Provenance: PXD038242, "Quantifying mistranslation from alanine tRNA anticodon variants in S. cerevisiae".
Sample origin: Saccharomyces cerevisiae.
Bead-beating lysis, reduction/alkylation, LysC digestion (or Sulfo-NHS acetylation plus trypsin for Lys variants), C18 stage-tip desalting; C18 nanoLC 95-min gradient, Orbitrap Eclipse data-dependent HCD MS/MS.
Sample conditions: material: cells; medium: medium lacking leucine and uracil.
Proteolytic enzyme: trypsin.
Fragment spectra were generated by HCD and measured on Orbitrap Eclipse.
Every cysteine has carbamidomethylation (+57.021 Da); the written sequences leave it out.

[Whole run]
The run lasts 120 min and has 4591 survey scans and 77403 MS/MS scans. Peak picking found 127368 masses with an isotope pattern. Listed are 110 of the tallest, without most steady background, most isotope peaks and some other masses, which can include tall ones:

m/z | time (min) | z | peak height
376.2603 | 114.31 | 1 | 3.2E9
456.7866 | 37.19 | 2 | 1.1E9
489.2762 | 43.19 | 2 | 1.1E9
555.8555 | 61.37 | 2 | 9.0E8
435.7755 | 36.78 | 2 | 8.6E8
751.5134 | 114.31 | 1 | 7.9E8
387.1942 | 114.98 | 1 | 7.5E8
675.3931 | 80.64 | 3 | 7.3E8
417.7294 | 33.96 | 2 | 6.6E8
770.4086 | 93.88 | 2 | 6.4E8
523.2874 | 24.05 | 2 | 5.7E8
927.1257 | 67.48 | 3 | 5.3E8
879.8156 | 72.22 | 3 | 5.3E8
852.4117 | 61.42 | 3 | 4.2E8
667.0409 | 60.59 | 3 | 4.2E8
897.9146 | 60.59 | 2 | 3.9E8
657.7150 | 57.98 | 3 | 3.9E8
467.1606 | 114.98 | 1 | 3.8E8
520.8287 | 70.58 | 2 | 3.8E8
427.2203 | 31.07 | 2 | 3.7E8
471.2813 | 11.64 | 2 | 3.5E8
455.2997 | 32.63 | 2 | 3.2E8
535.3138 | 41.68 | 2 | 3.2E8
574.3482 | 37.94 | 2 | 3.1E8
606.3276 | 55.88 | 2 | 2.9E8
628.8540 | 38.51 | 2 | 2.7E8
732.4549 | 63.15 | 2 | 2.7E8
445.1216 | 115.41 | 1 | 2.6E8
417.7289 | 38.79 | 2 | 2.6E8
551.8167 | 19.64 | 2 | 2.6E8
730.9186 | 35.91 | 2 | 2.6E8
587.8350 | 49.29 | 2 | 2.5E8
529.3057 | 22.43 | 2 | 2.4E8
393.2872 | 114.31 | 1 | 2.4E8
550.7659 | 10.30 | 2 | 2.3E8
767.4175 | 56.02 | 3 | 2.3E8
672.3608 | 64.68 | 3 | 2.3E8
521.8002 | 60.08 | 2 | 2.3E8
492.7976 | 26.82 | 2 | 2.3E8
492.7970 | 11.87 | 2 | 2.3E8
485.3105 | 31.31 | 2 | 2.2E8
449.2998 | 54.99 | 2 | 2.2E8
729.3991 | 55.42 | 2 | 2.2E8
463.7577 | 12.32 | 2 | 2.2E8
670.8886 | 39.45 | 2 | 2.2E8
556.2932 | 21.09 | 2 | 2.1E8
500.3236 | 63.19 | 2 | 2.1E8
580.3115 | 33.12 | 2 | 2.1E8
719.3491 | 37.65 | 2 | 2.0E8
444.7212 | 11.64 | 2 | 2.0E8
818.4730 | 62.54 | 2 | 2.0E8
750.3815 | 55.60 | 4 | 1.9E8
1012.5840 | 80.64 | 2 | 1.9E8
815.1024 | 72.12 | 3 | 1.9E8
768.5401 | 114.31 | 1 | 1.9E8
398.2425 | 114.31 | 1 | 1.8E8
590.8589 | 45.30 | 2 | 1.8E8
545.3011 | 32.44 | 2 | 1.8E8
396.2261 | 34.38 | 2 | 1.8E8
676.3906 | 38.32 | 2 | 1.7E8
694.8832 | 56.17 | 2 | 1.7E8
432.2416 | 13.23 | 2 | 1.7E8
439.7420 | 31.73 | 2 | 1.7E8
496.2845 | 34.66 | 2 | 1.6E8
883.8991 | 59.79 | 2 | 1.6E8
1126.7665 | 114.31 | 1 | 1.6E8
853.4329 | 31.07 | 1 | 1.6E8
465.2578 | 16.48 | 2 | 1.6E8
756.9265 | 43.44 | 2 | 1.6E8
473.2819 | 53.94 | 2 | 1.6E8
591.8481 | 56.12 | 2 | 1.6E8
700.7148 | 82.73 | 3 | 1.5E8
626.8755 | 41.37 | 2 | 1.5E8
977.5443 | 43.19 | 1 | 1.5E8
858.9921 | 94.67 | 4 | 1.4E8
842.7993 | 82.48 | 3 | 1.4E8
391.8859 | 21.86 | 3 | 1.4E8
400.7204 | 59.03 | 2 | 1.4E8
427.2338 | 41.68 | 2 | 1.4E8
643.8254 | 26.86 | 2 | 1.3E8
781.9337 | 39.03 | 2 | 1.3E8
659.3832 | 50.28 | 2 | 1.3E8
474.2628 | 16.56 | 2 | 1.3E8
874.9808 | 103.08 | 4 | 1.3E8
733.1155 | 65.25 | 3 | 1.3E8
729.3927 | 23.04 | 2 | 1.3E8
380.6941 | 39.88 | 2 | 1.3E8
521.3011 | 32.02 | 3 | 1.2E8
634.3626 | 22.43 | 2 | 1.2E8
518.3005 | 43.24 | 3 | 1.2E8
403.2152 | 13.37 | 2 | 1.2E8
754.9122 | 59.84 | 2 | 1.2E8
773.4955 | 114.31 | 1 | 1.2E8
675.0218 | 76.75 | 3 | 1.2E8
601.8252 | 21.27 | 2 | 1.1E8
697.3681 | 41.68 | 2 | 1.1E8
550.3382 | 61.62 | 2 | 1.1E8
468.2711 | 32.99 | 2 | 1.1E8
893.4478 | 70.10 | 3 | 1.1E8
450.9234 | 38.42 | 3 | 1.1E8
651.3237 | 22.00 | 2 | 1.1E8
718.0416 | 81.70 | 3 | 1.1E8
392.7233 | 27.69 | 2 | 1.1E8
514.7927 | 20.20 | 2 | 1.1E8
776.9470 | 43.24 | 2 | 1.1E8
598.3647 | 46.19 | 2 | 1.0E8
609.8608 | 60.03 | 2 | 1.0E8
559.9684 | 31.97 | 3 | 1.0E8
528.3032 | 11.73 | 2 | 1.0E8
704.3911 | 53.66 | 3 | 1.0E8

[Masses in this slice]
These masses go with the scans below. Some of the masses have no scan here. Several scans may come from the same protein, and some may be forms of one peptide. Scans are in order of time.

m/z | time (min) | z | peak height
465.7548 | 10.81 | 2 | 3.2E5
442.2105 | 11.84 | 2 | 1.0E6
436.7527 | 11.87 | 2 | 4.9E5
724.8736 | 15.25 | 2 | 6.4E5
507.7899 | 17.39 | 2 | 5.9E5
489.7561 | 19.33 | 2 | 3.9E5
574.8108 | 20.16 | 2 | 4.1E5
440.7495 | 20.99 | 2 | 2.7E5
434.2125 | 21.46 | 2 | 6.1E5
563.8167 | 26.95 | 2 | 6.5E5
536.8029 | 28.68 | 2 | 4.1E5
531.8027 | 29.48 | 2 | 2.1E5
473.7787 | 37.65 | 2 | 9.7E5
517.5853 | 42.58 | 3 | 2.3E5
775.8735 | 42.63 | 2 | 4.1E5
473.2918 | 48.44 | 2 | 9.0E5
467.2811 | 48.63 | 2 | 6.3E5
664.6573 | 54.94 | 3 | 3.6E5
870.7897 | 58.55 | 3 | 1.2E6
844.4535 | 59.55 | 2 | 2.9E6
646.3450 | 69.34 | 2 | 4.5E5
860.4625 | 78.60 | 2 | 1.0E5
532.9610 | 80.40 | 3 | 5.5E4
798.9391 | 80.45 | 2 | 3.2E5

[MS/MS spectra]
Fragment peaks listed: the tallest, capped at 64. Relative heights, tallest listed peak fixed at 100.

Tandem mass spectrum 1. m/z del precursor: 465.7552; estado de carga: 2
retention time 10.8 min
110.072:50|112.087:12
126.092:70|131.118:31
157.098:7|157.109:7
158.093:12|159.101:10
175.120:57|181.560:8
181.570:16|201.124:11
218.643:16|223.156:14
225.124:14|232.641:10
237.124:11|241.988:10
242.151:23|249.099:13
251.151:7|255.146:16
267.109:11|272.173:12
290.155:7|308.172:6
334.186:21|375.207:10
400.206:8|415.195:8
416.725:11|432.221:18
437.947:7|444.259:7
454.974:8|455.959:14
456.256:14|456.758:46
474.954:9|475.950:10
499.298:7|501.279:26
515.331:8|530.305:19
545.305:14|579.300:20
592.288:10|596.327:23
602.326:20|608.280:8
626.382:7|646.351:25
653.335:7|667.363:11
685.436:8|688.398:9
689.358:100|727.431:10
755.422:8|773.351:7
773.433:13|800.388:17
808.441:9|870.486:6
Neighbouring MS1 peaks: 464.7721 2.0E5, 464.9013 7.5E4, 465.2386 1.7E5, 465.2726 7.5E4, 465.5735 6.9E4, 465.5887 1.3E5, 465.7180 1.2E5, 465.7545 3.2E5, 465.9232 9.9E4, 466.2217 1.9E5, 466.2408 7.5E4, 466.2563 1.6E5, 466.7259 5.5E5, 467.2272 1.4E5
Proposed sequence: LQSTGTAPR
Certainty: very high, 99%
Could also be: nothing close
Protein: Peroxisomal membrane protein PEX15 (PEX15, Q08215)
Peak labels: 689.36 (y7); 175.12 (y1); 501.28 (y5); 242.15 (b2); 602.33 (y6); 800.39 (y8-NH3); 255.15 (y2-NH3); 225.12 (b2-NH3); 112.09 (imm. R-NH3); 158.09 (y1-NH3); 272.17 (y2); 400.21 (y8-H2O^2+); 157.11 (y1-H2O); 444.26 (y4)

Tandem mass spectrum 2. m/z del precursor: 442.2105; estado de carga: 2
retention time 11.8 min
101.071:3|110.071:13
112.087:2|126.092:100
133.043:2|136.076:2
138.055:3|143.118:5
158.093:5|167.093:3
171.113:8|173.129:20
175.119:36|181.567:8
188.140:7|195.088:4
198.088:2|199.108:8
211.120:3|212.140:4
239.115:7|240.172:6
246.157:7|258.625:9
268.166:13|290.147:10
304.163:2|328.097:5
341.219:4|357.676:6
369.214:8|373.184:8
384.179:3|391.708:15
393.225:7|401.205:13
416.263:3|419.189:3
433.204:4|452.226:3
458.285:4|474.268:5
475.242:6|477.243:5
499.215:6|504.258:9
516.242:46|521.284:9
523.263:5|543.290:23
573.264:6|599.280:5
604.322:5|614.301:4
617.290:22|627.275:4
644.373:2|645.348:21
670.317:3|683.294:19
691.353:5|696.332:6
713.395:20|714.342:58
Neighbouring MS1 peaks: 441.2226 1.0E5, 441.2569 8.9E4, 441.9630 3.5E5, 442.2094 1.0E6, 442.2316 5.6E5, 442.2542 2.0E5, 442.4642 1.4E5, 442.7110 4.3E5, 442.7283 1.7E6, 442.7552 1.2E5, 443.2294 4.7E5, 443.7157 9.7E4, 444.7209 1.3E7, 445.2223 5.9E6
Proposed sequence: QSM[Oxidation]QFAR
Certainty: high, 90%
Could also be: nothing close
Protein: Ubiquitin domain-containing protein DSK2 (DSK2, P48510)
Peak labels: 175.12 (y1); 504.26 (y4-NH3); 521.28 (y4); 246.16 (y2); 393.23 (y3); 604.32 (y5-CH4SO); 158.09 (y1-NH3); 691.35 (y6-CH4SO); 433.20 (precursor-H2O^2+); 101.07 (a1); 112.09 (imm. R-NH3); 198.09 (b2-H2O)

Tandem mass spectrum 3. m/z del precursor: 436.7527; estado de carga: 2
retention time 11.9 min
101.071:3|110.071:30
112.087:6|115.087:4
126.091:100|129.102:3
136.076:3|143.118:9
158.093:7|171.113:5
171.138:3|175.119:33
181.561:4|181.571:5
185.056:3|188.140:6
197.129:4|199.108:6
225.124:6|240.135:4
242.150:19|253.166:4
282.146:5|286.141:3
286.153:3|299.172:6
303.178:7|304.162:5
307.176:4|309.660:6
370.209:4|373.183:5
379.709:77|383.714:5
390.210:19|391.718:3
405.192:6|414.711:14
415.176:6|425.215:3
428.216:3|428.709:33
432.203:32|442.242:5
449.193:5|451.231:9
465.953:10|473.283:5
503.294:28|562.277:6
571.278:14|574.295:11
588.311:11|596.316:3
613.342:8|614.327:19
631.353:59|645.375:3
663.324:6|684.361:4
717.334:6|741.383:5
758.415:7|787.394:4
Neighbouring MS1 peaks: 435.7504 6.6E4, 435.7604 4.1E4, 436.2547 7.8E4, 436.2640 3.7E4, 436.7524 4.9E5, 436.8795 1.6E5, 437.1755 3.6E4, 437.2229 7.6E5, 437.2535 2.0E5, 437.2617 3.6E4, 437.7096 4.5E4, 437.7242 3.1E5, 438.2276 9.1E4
Proposed sequence: AK[Acetyl]QLSQR
Certainty: high, 90%
Could also be: nothing close
Protein: Inositol hexakisphosphate kinase 1 (KCS1, Q12494)
Peak labels: 126.09 (imm. K(ac)-NH3); 631.35 (y5); 175.12 (y1); 503.29 (y4); 242.15 (b2); 614.33 (y5-NH3); 390.21 (y3); 143.12 (imm. K(ac)); 613.34 (y5-H2O); 303.18 (y2); 158.09 (y1-NH3); 225.12 (b2-NH3); 112.09 (imm. R-NH3); 373.18 (y3-NH3); 307.18 (y5-H2O^2+); 370.21 (b3); 286.15 (y2-NH3); 101.07 (imm. Q)

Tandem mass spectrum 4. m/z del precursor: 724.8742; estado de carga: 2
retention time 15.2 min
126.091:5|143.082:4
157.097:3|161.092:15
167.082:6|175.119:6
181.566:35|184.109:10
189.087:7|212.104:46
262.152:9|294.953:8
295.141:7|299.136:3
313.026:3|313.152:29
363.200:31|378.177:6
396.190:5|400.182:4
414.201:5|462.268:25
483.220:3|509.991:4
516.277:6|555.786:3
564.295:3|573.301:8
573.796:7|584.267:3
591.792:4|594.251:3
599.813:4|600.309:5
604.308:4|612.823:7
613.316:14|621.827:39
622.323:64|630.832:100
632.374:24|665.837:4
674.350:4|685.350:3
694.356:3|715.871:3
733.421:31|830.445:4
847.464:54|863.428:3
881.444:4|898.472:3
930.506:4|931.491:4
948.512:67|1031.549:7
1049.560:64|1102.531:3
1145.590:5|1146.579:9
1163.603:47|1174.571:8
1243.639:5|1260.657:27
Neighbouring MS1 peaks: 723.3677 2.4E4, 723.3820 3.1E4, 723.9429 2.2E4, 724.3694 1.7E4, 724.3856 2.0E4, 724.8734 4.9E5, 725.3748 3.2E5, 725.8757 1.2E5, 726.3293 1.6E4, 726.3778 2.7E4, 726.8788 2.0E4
Proposed sequence: TSPNTTNTK[Acetyl]VTSR
Certainty: very high, 99%
Could also be: nothing close
Protein: Transposon Ty2-DR3 Gag-Pol polyprotein (TY2B-DR3, Q07791) (or a close relative)
Peak labels: 630.83 (y11^2+); 948.51 (y8); 622.32 (y11-NH3^2+); 1049.56 (y9); 847.46 (y7); 1163.60 (y10); 212.10 (int. PN); 621.83 (y11-H2O^2+); 733.42 (y6); 363.20 (y3); 313.15 (int. PNT); 1260.66 (y11); 462.27 (y4); 632.37 (y5); 161.09 (a2); 184.11 (int. PN-CO); 262.15 (y2); 1146.58 (y10-NH3); 573.30 (y10-H2O^2+); 189.09 (b2); 1031.55 (y9-H2O); 573.80 (y10-NH3^2+); 295.14 (int. PNT-H2O); 175.12 (y1); 516.28 (y9-H2O^2+); 1145.59 (y10-H2O); 1243.64 (y11-NH3); 414.20 (int. PNTT); 126.09 (imm. K(ac)-NH3); 931.49 (y8-NH3); 830.45 (y7-NH3); 400.18 (b4); 930.51 (y8-H2O); 665.84 (y12-NH3^2+); 674.35 (y12^2+); 483.22 (b5-H2O); 584.27 (b6-H2O); 715.87 (precursor-H2O^2+); 299.14 (int. SPN)

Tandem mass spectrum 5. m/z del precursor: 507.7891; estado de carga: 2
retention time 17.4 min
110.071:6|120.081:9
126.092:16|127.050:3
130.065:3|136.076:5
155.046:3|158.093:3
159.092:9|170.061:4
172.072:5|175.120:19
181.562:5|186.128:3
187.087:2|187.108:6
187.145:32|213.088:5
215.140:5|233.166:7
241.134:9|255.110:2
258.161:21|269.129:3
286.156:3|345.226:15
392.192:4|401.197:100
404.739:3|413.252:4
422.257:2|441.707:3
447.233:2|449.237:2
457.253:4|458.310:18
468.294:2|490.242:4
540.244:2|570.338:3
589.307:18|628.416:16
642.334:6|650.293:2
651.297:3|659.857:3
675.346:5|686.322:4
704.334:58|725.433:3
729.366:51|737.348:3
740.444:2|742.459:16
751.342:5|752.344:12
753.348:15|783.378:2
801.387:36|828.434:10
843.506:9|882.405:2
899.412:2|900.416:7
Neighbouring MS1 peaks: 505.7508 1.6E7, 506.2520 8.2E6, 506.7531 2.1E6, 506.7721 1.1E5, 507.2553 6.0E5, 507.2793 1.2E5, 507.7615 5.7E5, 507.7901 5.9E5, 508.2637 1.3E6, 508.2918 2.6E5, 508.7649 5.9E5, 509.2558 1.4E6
Proposed sequence: GNTNK[Acetyl]LK[Acetyl]R
Certainty: high, 90%
Could also be: nothing close
Protein: Inositol hexakisphosphate kinase 1 (KCS1, Q12494)
Peak labels: 175.12 (y1); 458.31 (y3); 742.46 (y5); 126.09 (imm. K(ac)-NH3); 628.42 (y4); 345.23 (y2); 843.51 (y6); 172.07 (b2); 413.25 (y6-H2O^2+); 155.05 (b2-NH3); 725.43 (y5-NH3); 158.09 (y1-NH3); 255.11 (b3-H2O); 540.24 (b5-NH3); 422.26 (y6^2+)

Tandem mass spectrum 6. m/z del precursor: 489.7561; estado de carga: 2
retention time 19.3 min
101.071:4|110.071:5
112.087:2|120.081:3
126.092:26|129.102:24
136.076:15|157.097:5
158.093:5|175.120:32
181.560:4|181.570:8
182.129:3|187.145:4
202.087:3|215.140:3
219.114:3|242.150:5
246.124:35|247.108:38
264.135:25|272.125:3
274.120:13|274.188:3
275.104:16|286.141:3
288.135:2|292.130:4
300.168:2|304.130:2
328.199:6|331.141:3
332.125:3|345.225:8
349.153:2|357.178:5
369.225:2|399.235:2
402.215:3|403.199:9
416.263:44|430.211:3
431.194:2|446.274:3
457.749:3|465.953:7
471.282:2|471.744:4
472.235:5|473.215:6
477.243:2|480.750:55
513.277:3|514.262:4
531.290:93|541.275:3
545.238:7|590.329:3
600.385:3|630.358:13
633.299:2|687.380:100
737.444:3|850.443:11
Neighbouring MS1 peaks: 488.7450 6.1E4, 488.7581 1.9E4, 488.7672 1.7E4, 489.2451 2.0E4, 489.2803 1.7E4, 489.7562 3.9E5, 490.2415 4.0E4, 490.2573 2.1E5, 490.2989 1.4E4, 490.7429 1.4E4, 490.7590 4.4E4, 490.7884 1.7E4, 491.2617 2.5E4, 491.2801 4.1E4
Proposed sequence: QYGVDAK[Acetyl]R
Certainty: very high, 99%
Could also be: nothing close
Protein: Inositol hexakisphosphate kinase 1 (KCS1, Q12494)
Peak labels: 687.38 (y6); 531.29 (y4); 480.75 (precursor-H2O^2+); 416.26 (y3); 175.12 (y1); 126.09 (imm. K(ac)-NH3); 264.14 (a2); 129.10 (int. GV-CO); 275.10 (b2-NH3); 136.08 (imm. Y); 630.36 (y5); 274.12 (b2-H2O); 850.44 (y7); 345.23 (y2); 545.24 (b5-H2O); 328.20 (y2-NH3); 357.18 (int. DAK[Acetyl]); 158.09 (y1-NH3); 157.10 (int. GV); 242.15 (int. AK[Acetyl]); 101.07 (a1); 514.26 (y4-NH3); 292.13 (b2); 430.21 (b4-H2O); 331.14 (b3-H2O); 513.28 (y4-H2O); 286.14 (int. VDA); 272.13 (int. GVD); 332.13 (b3-NH3); 431.19 (b4-NH3); 349.15 (b3); 112.09 (imm. R-NH3); 399.24 (y3-NH3)

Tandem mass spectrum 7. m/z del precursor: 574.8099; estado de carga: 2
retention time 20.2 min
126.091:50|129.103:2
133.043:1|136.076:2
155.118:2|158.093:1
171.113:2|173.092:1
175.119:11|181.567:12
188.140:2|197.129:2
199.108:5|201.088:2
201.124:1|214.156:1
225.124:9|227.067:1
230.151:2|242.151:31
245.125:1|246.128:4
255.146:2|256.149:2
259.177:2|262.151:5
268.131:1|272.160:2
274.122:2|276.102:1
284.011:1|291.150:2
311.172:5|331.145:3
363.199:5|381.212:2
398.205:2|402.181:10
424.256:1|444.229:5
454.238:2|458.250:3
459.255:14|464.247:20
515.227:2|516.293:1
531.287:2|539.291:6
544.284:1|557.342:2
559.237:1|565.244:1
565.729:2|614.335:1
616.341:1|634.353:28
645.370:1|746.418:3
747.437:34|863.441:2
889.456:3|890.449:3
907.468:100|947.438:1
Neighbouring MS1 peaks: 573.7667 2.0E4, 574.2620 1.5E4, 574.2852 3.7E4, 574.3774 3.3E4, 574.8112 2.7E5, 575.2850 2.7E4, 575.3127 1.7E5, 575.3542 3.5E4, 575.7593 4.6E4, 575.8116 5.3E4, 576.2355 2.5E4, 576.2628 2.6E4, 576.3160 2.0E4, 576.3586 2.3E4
Proposed sequence: AK[Acetyl]CLK[Acetyl]TTSR
Certainty: high, 90%
Could also be: nothing close
Protein: Inositol hexakisphosphate kinase 1 (KCS1, Q12494)
Peak labels: 907.47 (y7); 126.09 (imm. K(ac)-NH3); 747.44 (y6); 242.15 (b2); 634.35 (y5); 464.25 (y4); 175.12 (y1); 402.18 (b3); 225.12 (b2-NH3); 539.29 (y8^2+); 444.23 (int. K[Acetyl]CL); 363.20 (y3); 262.15 (y2); 246.13 (int. CL-CO); 890.45 (y7-NH3); 331.15 (int. K[Acetyl]C); 889.46 (y7-H2O); 454.24 (y7^2+); 274.12 (int. CL); 272.16 (int. K[Acetyl]T); 245.13 (y2-NH3); 214.16 (a2); 133.04 (imm. C(cam)); 158.09 (y1-NH3); 616.34 (y5-H2O); 614.34 (int. K[Acetyl]CLK[Acetyl])

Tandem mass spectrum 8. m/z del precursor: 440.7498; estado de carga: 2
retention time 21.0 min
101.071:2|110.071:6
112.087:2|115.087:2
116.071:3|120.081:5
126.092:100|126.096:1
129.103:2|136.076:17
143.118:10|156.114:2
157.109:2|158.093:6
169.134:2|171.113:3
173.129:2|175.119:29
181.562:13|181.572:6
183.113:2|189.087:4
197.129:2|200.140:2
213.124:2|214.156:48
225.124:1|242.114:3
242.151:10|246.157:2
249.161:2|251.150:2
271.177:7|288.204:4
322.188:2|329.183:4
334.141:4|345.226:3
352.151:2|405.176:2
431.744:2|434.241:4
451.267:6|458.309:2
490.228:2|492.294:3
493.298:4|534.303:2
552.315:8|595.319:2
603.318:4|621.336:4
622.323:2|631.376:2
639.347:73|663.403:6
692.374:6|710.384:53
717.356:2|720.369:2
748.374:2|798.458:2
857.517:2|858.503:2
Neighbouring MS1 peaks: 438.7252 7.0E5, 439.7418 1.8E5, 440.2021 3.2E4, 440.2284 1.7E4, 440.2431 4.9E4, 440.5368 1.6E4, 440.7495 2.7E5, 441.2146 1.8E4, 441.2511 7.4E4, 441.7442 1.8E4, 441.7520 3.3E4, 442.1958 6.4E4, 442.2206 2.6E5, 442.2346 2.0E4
Proposed sequence: K[Acetyl]ASTYLR
Certainty: high, 95%
Could also be: nothing close
Protein: Inositol hexakisphosphate kinase 1 (KCS1, Q12494)
Peak labels: 126.09 (imm. K(ac)-NH3); 639.35 (y5); 710.38 (y6); 214.16 (a2); 175.12 (y1); 136.08 (imm. Y); 143.12 (a1); 242.15 (b2); 552.32 (y4); 271.18 (y2-NH3); 692.37 (y6-H2O); 158.09 (y1-NH3); 451.27 (y3); 288.20 (y2); 434.24 (y3-NH3); 329.18 (b3); 189.09 (int. ST); 334.14 (int. STY-H2O); 621.34 (y5-H2O); 112.09 (imm. R-NH3); 352.15 (int. STY); 534.30 (y4-H2O); 622.32 (y5-NH3); 431.74 (precursor-H2O^2+); 157.11 (y1-H2O); 225.12 (b2-NH3)

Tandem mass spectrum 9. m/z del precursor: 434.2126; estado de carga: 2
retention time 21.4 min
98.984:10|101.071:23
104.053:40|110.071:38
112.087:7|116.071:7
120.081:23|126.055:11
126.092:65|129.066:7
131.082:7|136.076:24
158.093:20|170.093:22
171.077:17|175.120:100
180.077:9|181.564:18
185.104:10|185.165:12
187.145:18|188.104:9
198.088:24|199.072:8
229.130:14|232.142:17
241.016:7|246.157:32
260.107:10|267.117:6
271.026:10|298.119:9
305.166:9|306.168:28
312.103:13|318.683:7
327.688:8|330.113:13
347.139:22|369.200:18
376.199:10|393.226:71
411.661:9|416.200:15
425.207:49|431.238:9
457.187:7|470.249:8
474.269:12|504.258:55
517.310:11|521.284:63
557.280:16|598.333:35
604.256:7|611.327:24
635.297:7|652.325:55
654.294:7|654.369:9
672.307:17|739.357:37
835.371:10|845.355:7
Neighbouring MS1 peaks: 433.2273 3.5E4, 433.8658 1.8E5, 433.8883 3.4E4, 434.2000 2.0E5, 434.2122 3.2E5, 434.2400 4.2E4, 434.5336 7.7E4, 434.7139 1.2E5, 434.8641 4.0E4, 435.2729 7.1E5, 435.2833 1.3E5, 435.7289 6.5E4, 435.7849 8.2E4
Relative to scan 2, the neutral mass is about 16.00 Da lighter. Recurring here: scan 2's y1, y2, y3 and y4.
Proposed sequence: QSMQFAR
Certainty: very high, 99%
Could also be: nothing close
Protein: Ubiquitin domain-containing protein DSK2 (DSK2, P48510)
Peak labels: 175.12 (y1); 393.23 (y3); 521.28 (y4); 504.26 (y4-NH3); 652.33 (y5); 425.21 (precursor-H2O^2+); 104.05 (imm. M); 739.36 (y6); 246.16 (y2); 198.09 (b2-H2O); 120.08 (imm. F); 101.07 (a1); 347.14 (b3); 158.09 (y1-NH3); 229.13 (y2-NH3); 330.11 (b3-NH3); 376.20 (y3-NH3); 260.11 (int. MQ); 188.10 (a2); 199.07 (b2-NH3); 457.19 (b4-H2O); 635.30 (y5-NH3); 604.26 (b5-H2O); 112.09 (imm. R-NH3)

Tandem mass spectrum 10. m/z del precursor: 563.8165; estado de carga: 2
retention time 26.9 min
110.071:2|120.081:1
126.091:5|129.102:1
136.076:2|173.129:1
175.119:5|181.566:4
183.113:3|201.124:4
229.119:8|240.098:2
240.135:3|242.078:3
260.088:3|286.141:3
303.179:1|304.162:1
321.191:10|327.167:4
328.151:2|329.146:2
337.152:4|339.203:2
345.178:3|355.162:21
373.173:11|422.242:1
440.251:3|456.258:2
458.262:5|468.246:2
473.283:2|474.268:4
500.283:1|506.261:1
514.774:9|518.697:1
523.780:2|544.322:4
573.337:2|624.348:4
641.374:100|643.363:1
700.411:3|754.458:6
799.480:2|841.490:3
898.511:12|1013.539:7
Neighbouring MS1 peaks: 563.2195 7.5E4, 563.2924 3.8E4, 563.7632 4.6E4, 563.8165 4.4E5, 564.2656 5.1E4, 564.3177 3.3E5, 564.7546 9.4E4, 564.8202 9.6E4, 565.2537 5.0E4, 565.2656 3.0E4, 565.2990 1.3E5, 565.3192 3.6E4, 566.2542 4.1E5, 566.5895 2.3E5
Proposed sequence: LDGSIPAK[Acetyl]QR
Certainty: very high, 99%
Could also be: nothing close
Protein: DNA repair and recombination protein RDH54 (RDH54, P38086)
Peak labels: 641.37 (y5); 355.16 (b4-H2O); 898.51 (y8); 373.17 (b4); 321.19 (y5^2+); 229.12 (b2); 1013.54 (y9); 754.46 (y6); 175.12 (y1); 126.09 (imm. K(ac)-NH3); 624.35 (y5-NH3); 201.12 (a2); 544.32 (y4); 345.18 (a4); 260.09 (int. DGS); 286.14 (b3); 242.08 (int. DGS-H2O); 841.49 (y7); 468.25 (b5-H2O); 339.20 (int. PAK[Acetyl]); 473.28 (y3); 456.26 (y3-NH3); 303.18 (y2)

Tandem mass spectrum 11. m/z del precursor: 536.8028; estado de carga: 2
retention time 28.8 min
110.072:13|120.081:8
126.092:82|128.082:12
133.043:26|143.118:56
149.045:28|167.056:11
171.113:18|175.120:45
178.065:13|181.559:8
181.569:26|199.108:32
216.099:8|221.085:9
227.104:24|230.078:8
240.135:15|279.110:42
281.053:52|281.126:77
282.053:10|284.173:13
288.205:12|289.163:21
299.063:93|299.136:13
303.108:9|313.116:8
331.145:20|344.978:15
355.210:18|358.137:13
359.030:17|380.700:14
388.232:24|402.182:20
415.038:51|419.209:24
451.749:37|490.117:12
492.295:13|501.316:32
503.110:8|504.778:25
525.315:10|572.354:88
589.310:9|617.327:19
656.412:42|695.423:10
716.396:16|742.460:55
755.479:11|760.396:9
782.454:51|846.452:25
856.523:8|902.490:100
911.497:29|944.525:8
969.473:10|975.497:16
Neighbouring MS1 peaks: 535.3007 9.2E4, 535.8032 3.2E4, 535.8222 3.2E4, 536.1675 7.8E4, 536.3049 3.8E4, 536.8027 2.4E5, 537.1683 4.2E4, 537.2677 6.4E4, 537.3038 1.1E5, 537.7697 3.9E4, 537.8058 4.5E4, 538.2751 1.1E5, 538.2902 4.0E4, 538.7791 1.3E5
Proposed sequence: AVCK[Acetyl]ALVNR
Certainty: very high, 99%
Could also be: nothing close
Protein: Inositol hexakisphosphate kinase 1 (KCS1, Q12494)
Peak labels: 902.49 (y7); 572.35 (y5); 126.09 (imm. K(ac)-NH3); 143.12 (a2); 742.46 (y6); 175.12 (y1); 451.75 (y7^2+); 501.32 (y4); 133.04 (imm. C(cam)); 388.23 (y3); 289.16 (y2); 331.15 (b3); 402.18 (int. CK[Acetyl]A); 171.11 (b2)

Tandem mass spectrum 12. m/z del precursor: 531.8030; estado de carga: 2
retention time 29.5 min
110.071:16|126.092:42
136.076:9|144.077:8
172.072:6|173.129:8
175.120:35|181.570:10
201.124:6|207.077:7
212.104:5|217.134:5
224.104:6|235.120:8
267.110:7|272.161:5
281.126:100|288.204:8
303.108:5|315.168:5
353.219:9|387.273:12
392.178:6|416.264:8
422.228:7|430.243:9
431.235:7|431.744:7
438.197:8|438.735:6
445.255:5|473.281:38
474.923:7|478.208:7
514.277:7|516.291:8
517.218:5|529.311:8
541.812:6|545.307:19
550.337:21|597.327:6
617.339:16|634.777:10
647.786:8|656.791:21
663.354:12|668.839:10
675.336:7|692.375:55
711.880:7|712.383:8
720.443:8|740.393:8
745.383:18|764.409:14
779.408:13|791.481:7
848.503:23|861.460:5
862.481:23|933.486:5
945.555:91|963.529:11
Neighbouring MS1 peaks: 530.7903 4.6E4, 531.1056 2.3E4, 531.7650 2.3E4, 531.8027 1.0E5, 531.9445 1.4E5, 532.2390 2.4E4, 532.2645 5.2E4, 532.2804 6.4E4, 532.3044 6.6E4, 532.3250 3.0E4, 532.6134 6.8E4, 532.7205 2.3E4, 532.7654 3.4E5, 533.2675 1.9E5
Proposed sequence: VTK[Acetyl]FEAK[Acetyl]R
Certainty: high, 90%
Could also be: nothing close
Protein: Ubiquitin carboxyl-terminal hydrolase MIY1 (YPL191C, Q08930)
Peak labels: 692.38 (y5); 126.09 (imm. K(ac)-NH3); 175.12 (y1); 862.48 (y6); 545.31 (y4); 963.53 (y7); 353.22 (b3-H2O); 173.13 (a2); 416.26 (y3); 431.74 (y6^2+); 201.12 (b2); 315.17 (b5-H2O^2+)

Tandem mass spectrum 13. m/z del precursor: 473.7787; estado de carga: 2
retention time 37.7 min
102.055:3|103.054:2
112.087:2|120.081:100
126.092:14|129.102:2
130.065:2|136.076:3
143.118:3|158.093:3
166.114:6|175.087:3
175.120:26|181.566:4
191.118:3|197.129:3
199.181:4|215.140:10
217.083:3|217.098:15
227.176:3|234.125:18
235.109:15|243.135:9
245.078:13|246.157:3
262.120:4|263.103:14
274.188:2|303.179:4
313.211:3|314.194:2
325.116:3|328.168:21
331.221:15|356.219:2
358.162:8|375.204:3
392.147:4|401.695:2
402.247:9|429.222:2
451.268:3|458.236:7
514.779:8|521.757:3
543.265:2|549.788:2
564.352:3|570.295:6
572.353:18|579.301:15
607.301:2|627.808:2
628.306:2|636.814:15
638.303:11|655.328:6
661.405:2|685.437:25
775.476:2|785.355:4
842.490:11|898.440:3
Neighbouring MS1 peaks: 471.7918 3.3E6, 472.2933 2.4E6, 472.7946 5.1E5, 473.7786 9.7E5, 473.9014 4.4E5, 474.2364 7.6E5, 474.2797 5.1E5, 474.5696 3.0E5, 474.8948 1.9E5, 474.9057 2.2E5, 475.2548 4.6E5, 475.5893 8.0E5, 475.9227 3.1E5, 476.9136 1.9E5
Proposed sequence: NFLK[Acetyl]VQR
Certainty: very high, 99%
Could also be: nothing close
Protein: DNA repair and recombination protein RDH54 (RDH54, P38086)
Peak labels: 120.08 (imm. F); 175.12 (y1); 685.44 (y5); 572.35 (y4); 234.13 (a2); 126.09 (imm. K(ac)-NH3); 402.25 (y3); 303.18 (y2); 262.12 (b2); 143.12 (imm. K(ac)); 375.20 (b3); 158.09 (y1-NH3); 112.09 (imm. R-NH3)

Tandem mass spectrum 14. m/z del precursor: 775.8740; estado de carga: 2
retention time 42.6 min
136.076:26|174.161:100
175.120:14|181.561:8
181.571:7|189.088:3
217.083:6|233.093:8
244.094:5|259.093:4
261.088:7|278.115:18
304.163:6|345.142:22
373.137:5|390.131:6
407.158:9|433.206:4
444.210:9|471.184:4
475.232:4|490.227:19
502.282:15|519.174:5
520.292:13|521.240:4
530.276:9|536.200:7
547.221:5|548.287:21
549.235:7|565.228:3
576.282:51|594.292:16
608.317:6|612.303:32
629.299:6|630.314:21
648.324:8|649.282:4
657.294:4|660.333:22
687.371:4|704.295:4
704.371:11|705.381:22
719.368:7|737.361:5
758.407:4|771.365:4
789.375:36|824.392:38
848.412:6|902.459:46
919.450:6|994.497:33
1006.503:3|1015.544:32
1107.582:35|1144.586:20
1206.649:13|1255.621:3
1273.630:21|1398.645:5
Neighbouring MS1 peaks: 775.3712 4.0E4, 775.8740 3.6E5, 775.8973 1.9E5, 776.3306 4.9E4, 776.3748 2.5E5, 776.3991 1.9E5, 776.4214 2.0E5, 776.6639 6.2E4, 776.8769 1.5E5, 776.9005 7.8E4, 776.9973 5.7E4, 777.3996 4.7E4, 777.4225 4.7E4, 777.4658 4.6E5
Proposed sequence: YNEELLEK[Acetyl]GEER
Certainty: very high, 99%
Could also be: nothing close
Protein: DNA repair and recombination protein RDH54 (RDH54, P38086)
Peak labels: 902.46 (y7); 789.38 (y6); 1015.54 (y8); 136.08 (imm. Y); 660.33 (y5); 1273.63 (y10); 1144.59 (y9); 490.23 (y4); 278.12 (b2); 175.12 (y1); 407.16 (b3); 261.09 (b2-NH3); 536.20 (b4); 304.16 (y2); 390.13 (b3-NH3); 373.14 (int. NEE); 519.17 (b4-NH3); 771.37 (y6-H2O); 649.28 (b5); 433.21 (y3); 1255.62 (y10-H2O)

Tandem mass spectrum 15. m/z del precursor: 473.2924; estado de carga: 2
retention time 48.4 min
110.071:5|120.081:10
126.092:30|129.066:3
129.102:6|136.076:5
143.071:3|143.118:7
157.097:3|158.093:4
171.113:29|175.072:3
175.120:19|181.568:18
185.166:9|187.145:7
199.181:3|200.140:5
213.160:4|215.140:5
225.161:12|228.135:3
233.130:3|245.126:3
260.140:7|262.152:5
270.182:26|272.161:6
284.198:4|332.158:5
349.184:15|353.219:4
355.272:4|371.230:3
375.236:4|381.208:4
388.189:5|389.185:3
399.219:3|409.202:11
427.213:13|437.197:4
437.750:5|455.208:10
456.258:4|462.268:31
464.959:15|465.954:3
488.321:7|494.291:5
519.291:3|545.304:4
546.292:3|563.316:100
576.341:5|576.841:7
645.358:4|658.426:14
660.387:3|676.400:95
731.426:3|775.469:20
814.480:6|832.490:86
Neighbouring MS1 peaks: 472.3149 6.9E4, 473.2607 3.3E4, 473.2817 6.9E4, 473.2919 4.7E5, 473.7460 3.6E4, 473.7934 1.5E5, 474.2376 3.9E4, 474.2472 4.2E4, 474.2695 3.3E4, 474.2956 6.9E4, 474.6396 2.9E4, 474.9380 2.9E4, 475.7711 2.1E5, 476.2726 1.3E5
Proposed sequence: IGVLTLSSR
Certainty: very high, 99%
Could also be: nothing close
Protein: DNA repair and recombination protein RDH54 (RDH54, P38086)
Peak labels: 563.32 (y5); 676.40 (y6); 832.49 (y8); 462.27 (y4); 171.11 (b2); 270.18 (b3); 775.47 (y7); 175.12 (y1); 349.18 (y3); 185.17 (int. VL-CO); 187.15 (int. LT-CO); 143.12 (a2); 129.10 (int. GV-CO); 814.48 (y8-H2O); 215.14 (int. LT); 262.15 (y2); 332.16 (y3-NH3); 158.09 (y1-NH3); 545.30 (y5-H2O); 213.16 (int. VL); 371.23 (int. GVLT); 157.10 (int. GV); 245.13 (y2-NH3); 175.07 (int. SS); 546.29 (y5-NH3)

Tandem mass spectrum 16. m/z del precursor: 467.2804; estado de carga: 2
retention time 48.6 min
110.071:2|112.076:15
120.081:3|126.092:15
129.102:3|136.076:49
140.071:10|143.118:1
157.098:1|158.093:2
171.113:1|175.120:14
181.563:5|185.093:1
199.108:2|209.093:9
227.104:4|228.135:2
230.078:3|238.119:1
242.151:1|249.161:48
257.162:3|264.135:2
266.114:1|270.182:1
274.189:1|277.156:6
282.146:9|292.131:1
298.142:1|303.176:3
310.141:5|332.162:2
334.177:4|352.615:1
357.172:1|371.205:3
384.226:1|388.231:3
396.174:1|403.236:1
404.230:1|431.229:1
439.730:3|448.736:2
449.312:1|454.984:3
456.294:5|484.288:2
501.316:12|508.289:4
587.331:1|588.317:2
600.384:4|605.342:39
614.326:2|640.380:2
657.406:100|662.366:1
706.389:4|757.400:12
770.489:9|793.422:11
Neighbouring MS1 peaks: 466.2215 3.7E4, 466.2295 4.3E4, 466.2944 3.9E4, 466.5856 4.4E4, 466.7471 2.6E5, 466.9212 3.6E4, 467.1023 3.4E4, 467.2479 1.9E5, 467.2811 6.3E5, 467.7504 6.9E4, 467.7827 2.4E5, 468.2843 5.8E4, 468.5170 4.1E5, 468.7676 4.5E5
Proposed sequence: YIGVLNVR
Certainty: very high, 99%
Could also be: nothing close
Protein: Inositol hexakisphosphate kinase 1 (KCS1, Q12494)
Peak labels: 657.41 (y6); 136.08 (imm. Y); 249.16 (a2); 175.12 (y1); 501.32 (y4); 770.49 (y7); 277.16 (b2); 600.38 (y5); 334.18 (b3); 257.16 (y2-NH3); 371.21 (y3-NH3); 129.10 (int. GV-CO); 388.23 (y3); 158.09 (y1-NH3); 228.14 (int. LN); 640.38 (y6-NH3); 484.29 (y4-NH3); 171.11 (int. IG); 270.18 (int. IGV); 384.23 (int. GVLN); 274.19 (y2); 143.12 (int. IG-CO); 157.10 (int. GV)

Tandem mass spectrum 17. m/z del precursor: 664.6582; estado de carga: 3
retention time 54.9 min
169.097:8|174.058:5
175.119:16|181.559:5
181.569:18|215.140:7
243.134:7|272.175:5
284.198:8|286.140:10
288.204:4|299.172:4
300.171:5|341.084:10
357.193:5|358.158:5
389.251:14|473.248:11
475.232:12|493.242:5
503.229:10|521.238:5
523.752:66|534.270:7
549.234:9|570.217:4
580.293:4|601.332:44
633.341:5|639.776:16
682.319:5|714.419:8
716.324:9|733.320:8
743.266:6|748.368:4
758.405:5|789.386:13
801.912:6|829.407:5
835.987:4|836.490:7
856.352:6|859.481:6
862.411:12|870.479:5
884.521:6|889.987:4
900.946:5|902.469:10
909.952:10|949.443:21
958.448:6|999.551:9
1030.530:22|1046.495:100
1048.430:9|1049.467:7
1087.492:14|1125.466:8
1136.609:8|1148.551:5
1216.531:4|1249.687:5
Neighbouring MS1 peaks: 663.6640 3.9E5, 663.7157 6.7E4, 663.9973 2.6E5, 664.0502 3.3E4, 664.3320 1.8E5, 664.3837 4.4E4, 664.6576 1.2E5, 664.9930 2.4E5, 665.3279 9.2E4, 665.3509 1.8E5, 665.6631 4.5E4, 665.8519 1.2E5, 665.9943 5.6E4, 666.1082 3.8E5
Proposed sequence: [Acetyl]-MDTSHEIHDK[Acetyl]IPDTLR
Certainty: very high, 99%
Could also be: nothing close
Protein: Inositol hexakisphosphate kinase 1 (KCS1, Q12494)
Peak labels: 601.33 (y5); 175.12 (y1); 639.78 (b10^2+); 389.25 (y3); 909.95 (y15^2+); 999.55 (y8); 1136.61 (y9); 714.42 (y6); 801.91 (y13^2+); 884.52 (y7); 743.27 (b6); 856.35 (b7); 758.41 (y12^2+); 174.06 (b1); 1249.69 (y10); 900.95 (y15-H2O^2+); 288.20 (y2)

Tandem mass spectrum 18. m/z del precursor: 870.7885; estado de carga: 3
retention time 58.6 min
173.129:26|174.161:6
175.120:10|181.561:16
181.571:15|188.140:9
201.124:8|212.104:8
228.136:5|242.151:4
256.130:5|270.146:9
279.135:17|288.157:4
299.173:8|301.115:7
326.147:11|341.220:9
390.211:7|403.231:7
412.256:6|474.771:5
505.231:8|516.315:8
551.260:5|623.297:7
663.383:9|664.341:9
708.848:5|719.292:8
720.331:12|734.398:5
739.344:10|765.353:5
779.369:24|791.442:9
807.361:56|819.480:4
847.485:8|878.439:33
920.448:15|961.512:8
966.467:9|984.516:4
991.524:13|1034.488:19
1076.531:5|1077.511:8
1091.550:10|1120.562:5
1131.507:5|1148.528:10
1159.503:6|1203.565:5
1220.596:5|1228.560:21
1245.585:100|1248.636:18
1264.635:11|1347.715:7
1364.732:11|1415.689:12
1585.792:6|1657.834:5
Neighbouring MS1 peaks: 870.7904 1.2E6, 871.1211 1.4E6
Proposed sequence: SISAGPTLNLAK[Acetyl]K[Acetyl]PNNLSSNENTR
Certainty: high, 90%
Could also be: nothing close
Protein: DNA repair and recombination protein RDH54 (RDH54, P38086)
Peak labels: 1245.59 (y11); 807.36 (y7); 173.13 (a2); 1228.56 (y11-NH3); 1034.49 (y9); 920.45 (y8); 1415.69 (y12); 720.33 (y6); 326.15 (int. PNN); 175.12 (y1); 1148.53 (y10); 270.15 (b3-H2O); 341.22 (int. K[Acetyl]K[Acetyl]); 299.17 (int. NLA); 212.10 (int. PN); 201.12 (b2); 623.30 (y11^2+); 390.21 (y3); 1585.79 (y13); 412.26 (int. AK[Acetyl]K[Acetyl]); 228.14 (int. LN); 1131.51 (y10-NH3); 256.13 (int. GPT); 242.15 (int. AK[Acetyl]); 288.16 (b3)

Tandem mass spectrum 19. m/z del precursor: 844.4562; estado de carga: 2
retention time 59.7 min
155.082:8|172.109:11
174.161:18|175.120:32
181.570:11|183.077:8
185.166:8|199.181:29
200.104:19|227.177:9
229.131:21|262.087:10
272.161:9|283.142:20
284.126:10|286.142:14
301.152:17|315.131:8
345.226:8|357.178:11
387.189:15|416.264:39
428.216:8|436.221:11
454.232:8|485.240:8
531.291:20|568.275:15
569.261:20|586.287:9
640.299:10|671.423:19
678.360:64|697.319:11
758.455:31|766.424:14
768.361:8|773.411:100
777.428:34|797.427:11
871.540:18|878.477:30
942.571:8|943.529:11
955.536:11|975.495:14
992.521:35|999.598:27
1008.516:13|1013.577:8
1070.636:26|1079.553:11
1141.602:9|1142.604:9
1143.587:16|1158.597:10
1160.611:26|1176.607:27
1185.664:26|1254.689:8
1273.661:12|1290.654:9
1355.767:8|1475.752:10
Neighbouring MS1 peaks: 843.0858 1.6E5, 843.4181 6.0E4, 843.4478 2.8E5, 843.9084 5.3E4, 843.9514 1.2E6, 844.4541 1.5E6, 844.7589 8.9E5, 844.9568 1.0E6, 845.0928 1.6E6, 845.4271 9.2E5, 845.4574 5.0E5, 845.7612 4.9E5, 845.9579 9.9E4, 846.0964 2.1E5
Proposed sequence: LVTTGCIDEK[Acetyl]ILQR
Certainty: low, 55%
Could also be: something else, low, 45%
Protein: DNA repair and recombination protein RDH54 (RDH54, P38086), if the peptide is right
Peak labels: 416.26 (y3); 175.12 (y1); 1273.66 (y10); 943.53 (y7); 1475.75 (y12); 185.17 (a2)

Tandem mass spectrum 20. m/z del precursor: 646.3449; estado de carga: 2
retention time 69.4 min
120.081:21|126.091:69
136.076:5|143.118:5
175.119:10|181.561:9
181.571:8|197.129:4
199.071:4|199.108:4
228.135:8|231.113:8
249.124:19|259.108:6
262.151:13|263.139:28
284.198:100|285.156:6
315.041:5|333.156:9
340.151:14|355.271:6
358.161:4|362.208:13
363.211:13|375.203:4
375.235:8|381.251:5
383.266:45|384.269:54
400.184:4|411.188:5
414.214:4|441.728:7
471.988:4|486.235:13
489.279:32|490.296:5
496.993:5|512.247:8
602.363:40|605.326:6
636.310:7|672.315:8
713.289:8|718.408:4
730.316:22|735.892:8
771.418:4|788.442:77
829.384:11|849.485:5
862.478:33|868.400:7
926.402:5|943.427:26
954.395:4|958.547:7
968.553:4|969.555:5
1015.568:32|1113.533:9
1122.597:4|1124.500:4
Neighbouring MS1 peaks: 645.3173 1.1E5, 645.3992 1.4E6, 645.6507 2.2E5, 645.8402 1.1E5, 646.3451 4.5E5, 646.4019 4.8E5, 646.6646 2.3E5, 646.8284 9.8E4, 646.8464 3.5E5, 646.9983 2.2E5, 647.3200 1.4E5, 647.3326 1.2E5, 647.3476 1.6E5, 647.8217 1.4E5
Proposed sequence: EFGK[Acetyl]WLNLSR
Certainty: very high, 99%
Could also be: nothing close
Protein: DNA repair and recombination protein RDH54 (RDH54, P38086)
Peak labels: 788.44 (y6); 126.09 (imm. K(ac)-NH3); 602.36 (y5); 489.28 (y4); 1015.57 (y8); 120.08 (imm. F); 249.12 (a2); 486.24 (b4-H2O); 262.15 (y2); 175.12 (y1); 672.32 (b5-H2O); 375.24 (y3); 958.55 (y7); 259.11 (b2-H2O); 143.12 (imm. K(ac)); 771.42 (y6-NH3); 414.21 (int. GK[Acetyl]W); 375.20 (int. FGK[Acetyl])

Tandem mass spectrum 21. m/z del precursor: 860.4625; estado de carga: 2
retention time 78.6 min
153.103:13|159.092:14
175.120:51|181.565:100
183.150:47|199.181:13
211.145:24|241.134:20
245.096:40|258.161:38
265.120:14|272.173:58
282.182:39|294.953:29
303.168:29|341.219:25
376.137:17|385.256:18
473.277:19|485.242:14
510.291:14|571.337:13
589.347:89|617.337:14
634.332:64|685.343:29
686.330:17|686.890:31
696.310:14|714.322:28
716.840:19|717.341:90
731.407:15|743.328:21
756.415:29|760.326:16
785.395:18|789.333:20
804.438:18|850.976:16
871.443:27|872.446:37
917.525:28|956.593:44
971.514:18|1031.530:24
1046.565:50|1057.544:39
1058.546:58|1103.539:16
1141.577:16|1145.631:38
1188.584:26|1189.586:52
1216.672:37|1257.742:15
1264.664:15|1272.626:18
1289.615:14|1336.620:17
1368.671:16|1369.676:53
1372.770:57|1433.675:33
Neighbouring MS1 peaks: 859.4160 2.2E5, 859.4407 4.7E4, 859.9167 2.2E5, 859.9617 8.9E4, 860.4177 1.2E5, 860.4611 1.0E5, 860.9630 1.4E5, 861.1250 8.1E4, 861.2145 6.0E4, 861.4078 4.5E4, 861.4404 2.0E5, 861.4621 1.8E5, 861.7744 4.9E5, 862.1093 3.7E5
Proposed sequence: EYPLAVELK[Acetyl]PFTNR picked at isotope +1
Certainty: very high, 99%
Could also be: nothing close
Protein: Inositol hexakisphosphate kinase 1 (KCS1, Q12494)
Peak labels: 634.33 (y5); 175.12 (y1); 1046.57 (y8); 1145.63 (y9); 1216.67 (y10); 917.53 (y7); 804.44 (y6); 485.24 (b4-H2O); 265.12 (a2)

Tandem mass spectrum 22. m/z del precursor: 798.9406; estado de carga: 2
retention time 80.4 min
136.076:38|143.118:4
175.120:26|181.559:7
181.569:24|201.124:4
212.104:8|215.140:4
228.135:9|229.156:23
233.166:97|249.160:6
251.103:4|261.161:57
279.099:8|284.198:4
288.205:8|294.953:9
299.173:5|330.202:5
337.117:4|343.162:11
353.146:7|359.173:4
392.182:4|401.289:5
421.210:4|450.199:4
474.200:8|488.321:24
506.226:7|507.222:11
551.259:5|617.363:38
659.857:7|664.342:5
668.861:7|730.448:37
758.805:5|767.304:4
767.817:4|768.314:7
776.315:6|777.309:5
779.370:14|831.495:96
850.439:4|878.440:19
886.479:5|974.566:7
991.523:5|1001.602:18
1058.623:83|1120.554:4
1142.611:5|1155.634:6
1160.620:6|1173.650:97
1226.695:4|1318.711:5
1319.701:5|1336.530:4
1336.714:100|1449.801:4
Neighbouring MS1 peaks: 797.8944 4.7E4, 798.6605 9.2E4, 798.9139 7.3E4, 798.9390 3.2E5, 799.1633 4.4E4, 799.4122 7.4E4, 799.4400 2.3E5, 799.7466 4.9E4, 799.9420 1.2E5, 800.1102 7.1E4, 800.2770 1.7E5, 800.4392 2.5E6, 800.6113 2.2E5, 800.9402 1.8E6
Proposed sequence: FLYDGK[Acetyl]TIESLIR
Certainty: very high, 99%
Could also be: nothing close
Protein: Inositol hexakisphosphate kinase 1 (KCS1, Q12494)
Peak labels: 1336.71 (y11); 1173.65 (y10); 233.17 (a2); 831.50 (y7); 1058.62 (y9); 261.16 (b2); 136.08 (imm. Y); 617.36 (y5); 730.45 (y6); 175.12 (y1); 488.32 (y4); 1001.60 (y8); 343.16 (int. DGK[Acetyl]); 228.14 (int. GK[Acetyl]); 279.10 (int. YD); 288.21 (y2); 506.23 (int. YDGK[Acetyl]); 659.86 (y11-H2O^2+); 668.86 (y11^2+); 1155.63 (y10-H2O); 1318.71 (y11-H2O); 401.29 (y3); 251.10 (int. YD-CO); 143.12 (imm. K(ac)); 201.12 (int. SL); 215.14 (int. TI); 1449.80 (y12); 392.18 (int. LYD)

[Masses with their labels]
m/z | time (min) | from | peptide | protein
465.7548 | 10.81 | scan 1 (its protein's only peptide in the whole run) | LQSTGTAPR | PEX15 (rests on one peptide)
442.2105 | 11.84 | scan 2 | QSM[Oxidation]QFAR | DSK2
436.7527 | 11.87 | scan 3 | AK[Acetyl]QLSQR | KCS1
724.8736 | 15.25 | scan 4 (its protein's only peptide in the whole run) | TSPNTTNTK[Acetyl]VTSR | TY2B-DR3 (or a close relative) (rests on one peptide)
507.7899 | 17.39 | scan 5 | GNTNK[Acetyl]LK[Acetyl]R | KCS1
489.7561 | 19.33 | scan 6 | QYGVDAK[Acetyl]R | KCS1
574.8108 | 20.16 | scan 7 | AK[Acetyl]CLK[Acetyl]TTSR | KCS1
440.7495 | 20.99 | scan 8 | K[Acetyl]ASTYLR | KCS1
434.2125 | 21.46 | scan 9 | QSMQFAR | DSK2
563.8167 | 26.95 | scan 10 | LDGSIPAK[Acetyl]QR | RDH54
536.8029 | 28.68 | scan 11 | AVCK[Acetyl]ALVNR | KCS1
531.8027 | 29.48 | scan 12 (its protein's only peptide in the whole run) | VTK[Acetyl]FEAK[Acetyl]R | YPL191C (rests on one peptide)
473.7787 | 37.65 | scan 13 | NFLK[Acetyl]VQR | RDH54
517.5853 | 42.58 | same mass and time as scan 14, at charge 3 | YNEELLEK[Acetyl]GEER | RDH54
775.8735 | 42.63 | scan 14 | YNEELLEK[Acetyl]GEER | RDH54
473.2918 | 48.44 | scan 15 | IGVLTLSSR | RDH54
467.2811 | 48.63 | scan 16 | YIGVLNVR | KCS1
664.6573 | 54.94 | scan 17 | [Acetyl]-MDTSHEIHDK[Acetyl]IPDTLR | KCS1
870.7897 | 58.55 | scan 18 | SISAGPTLNLAK[Acetyl]K[Acetyl]PNNLSSNENTR | RDH54
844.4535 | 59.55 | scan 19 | LVTTGCIDEK[Acetyl]ILQR (uncertain) | RDH54, if the peptide is right
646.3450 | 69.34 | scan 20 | EFGK[Acetyl]WLNLSR | RDH54
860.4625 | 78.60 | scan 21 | EYPLAVELK[Acetyl]PFTNR picked at isotope +1 | KCS1
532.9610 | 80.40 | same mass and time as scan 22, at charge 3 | FLYDGK[Acetyl]TIESLIR | KCS1
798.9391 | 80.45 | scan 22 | FLYDGK[Acetyl]TIESLIR | KCS1

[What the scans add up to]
- Scans 3, 5, 6, 7, 8, 11, 16, 17, 21 and 22: 10 peptides of Inositol hexakisphosphate kinase 1 (KCS1, Q12494). These scans cover residues 1-16, 53-59, 321-334, 348-356, 378-385, 527-534, 783-806 and 847-859 of its 1050 residues.
- Scans 10, 13, 14, 15, 18 and 20: 6 peptides of DNA repair and recombination protein RDH54 (RDH54, P38086). These scans cover residues 83-106, 404-422, 434-440, 547-558 and 711-720 of its 958 residues. Scan 19 may belong here too.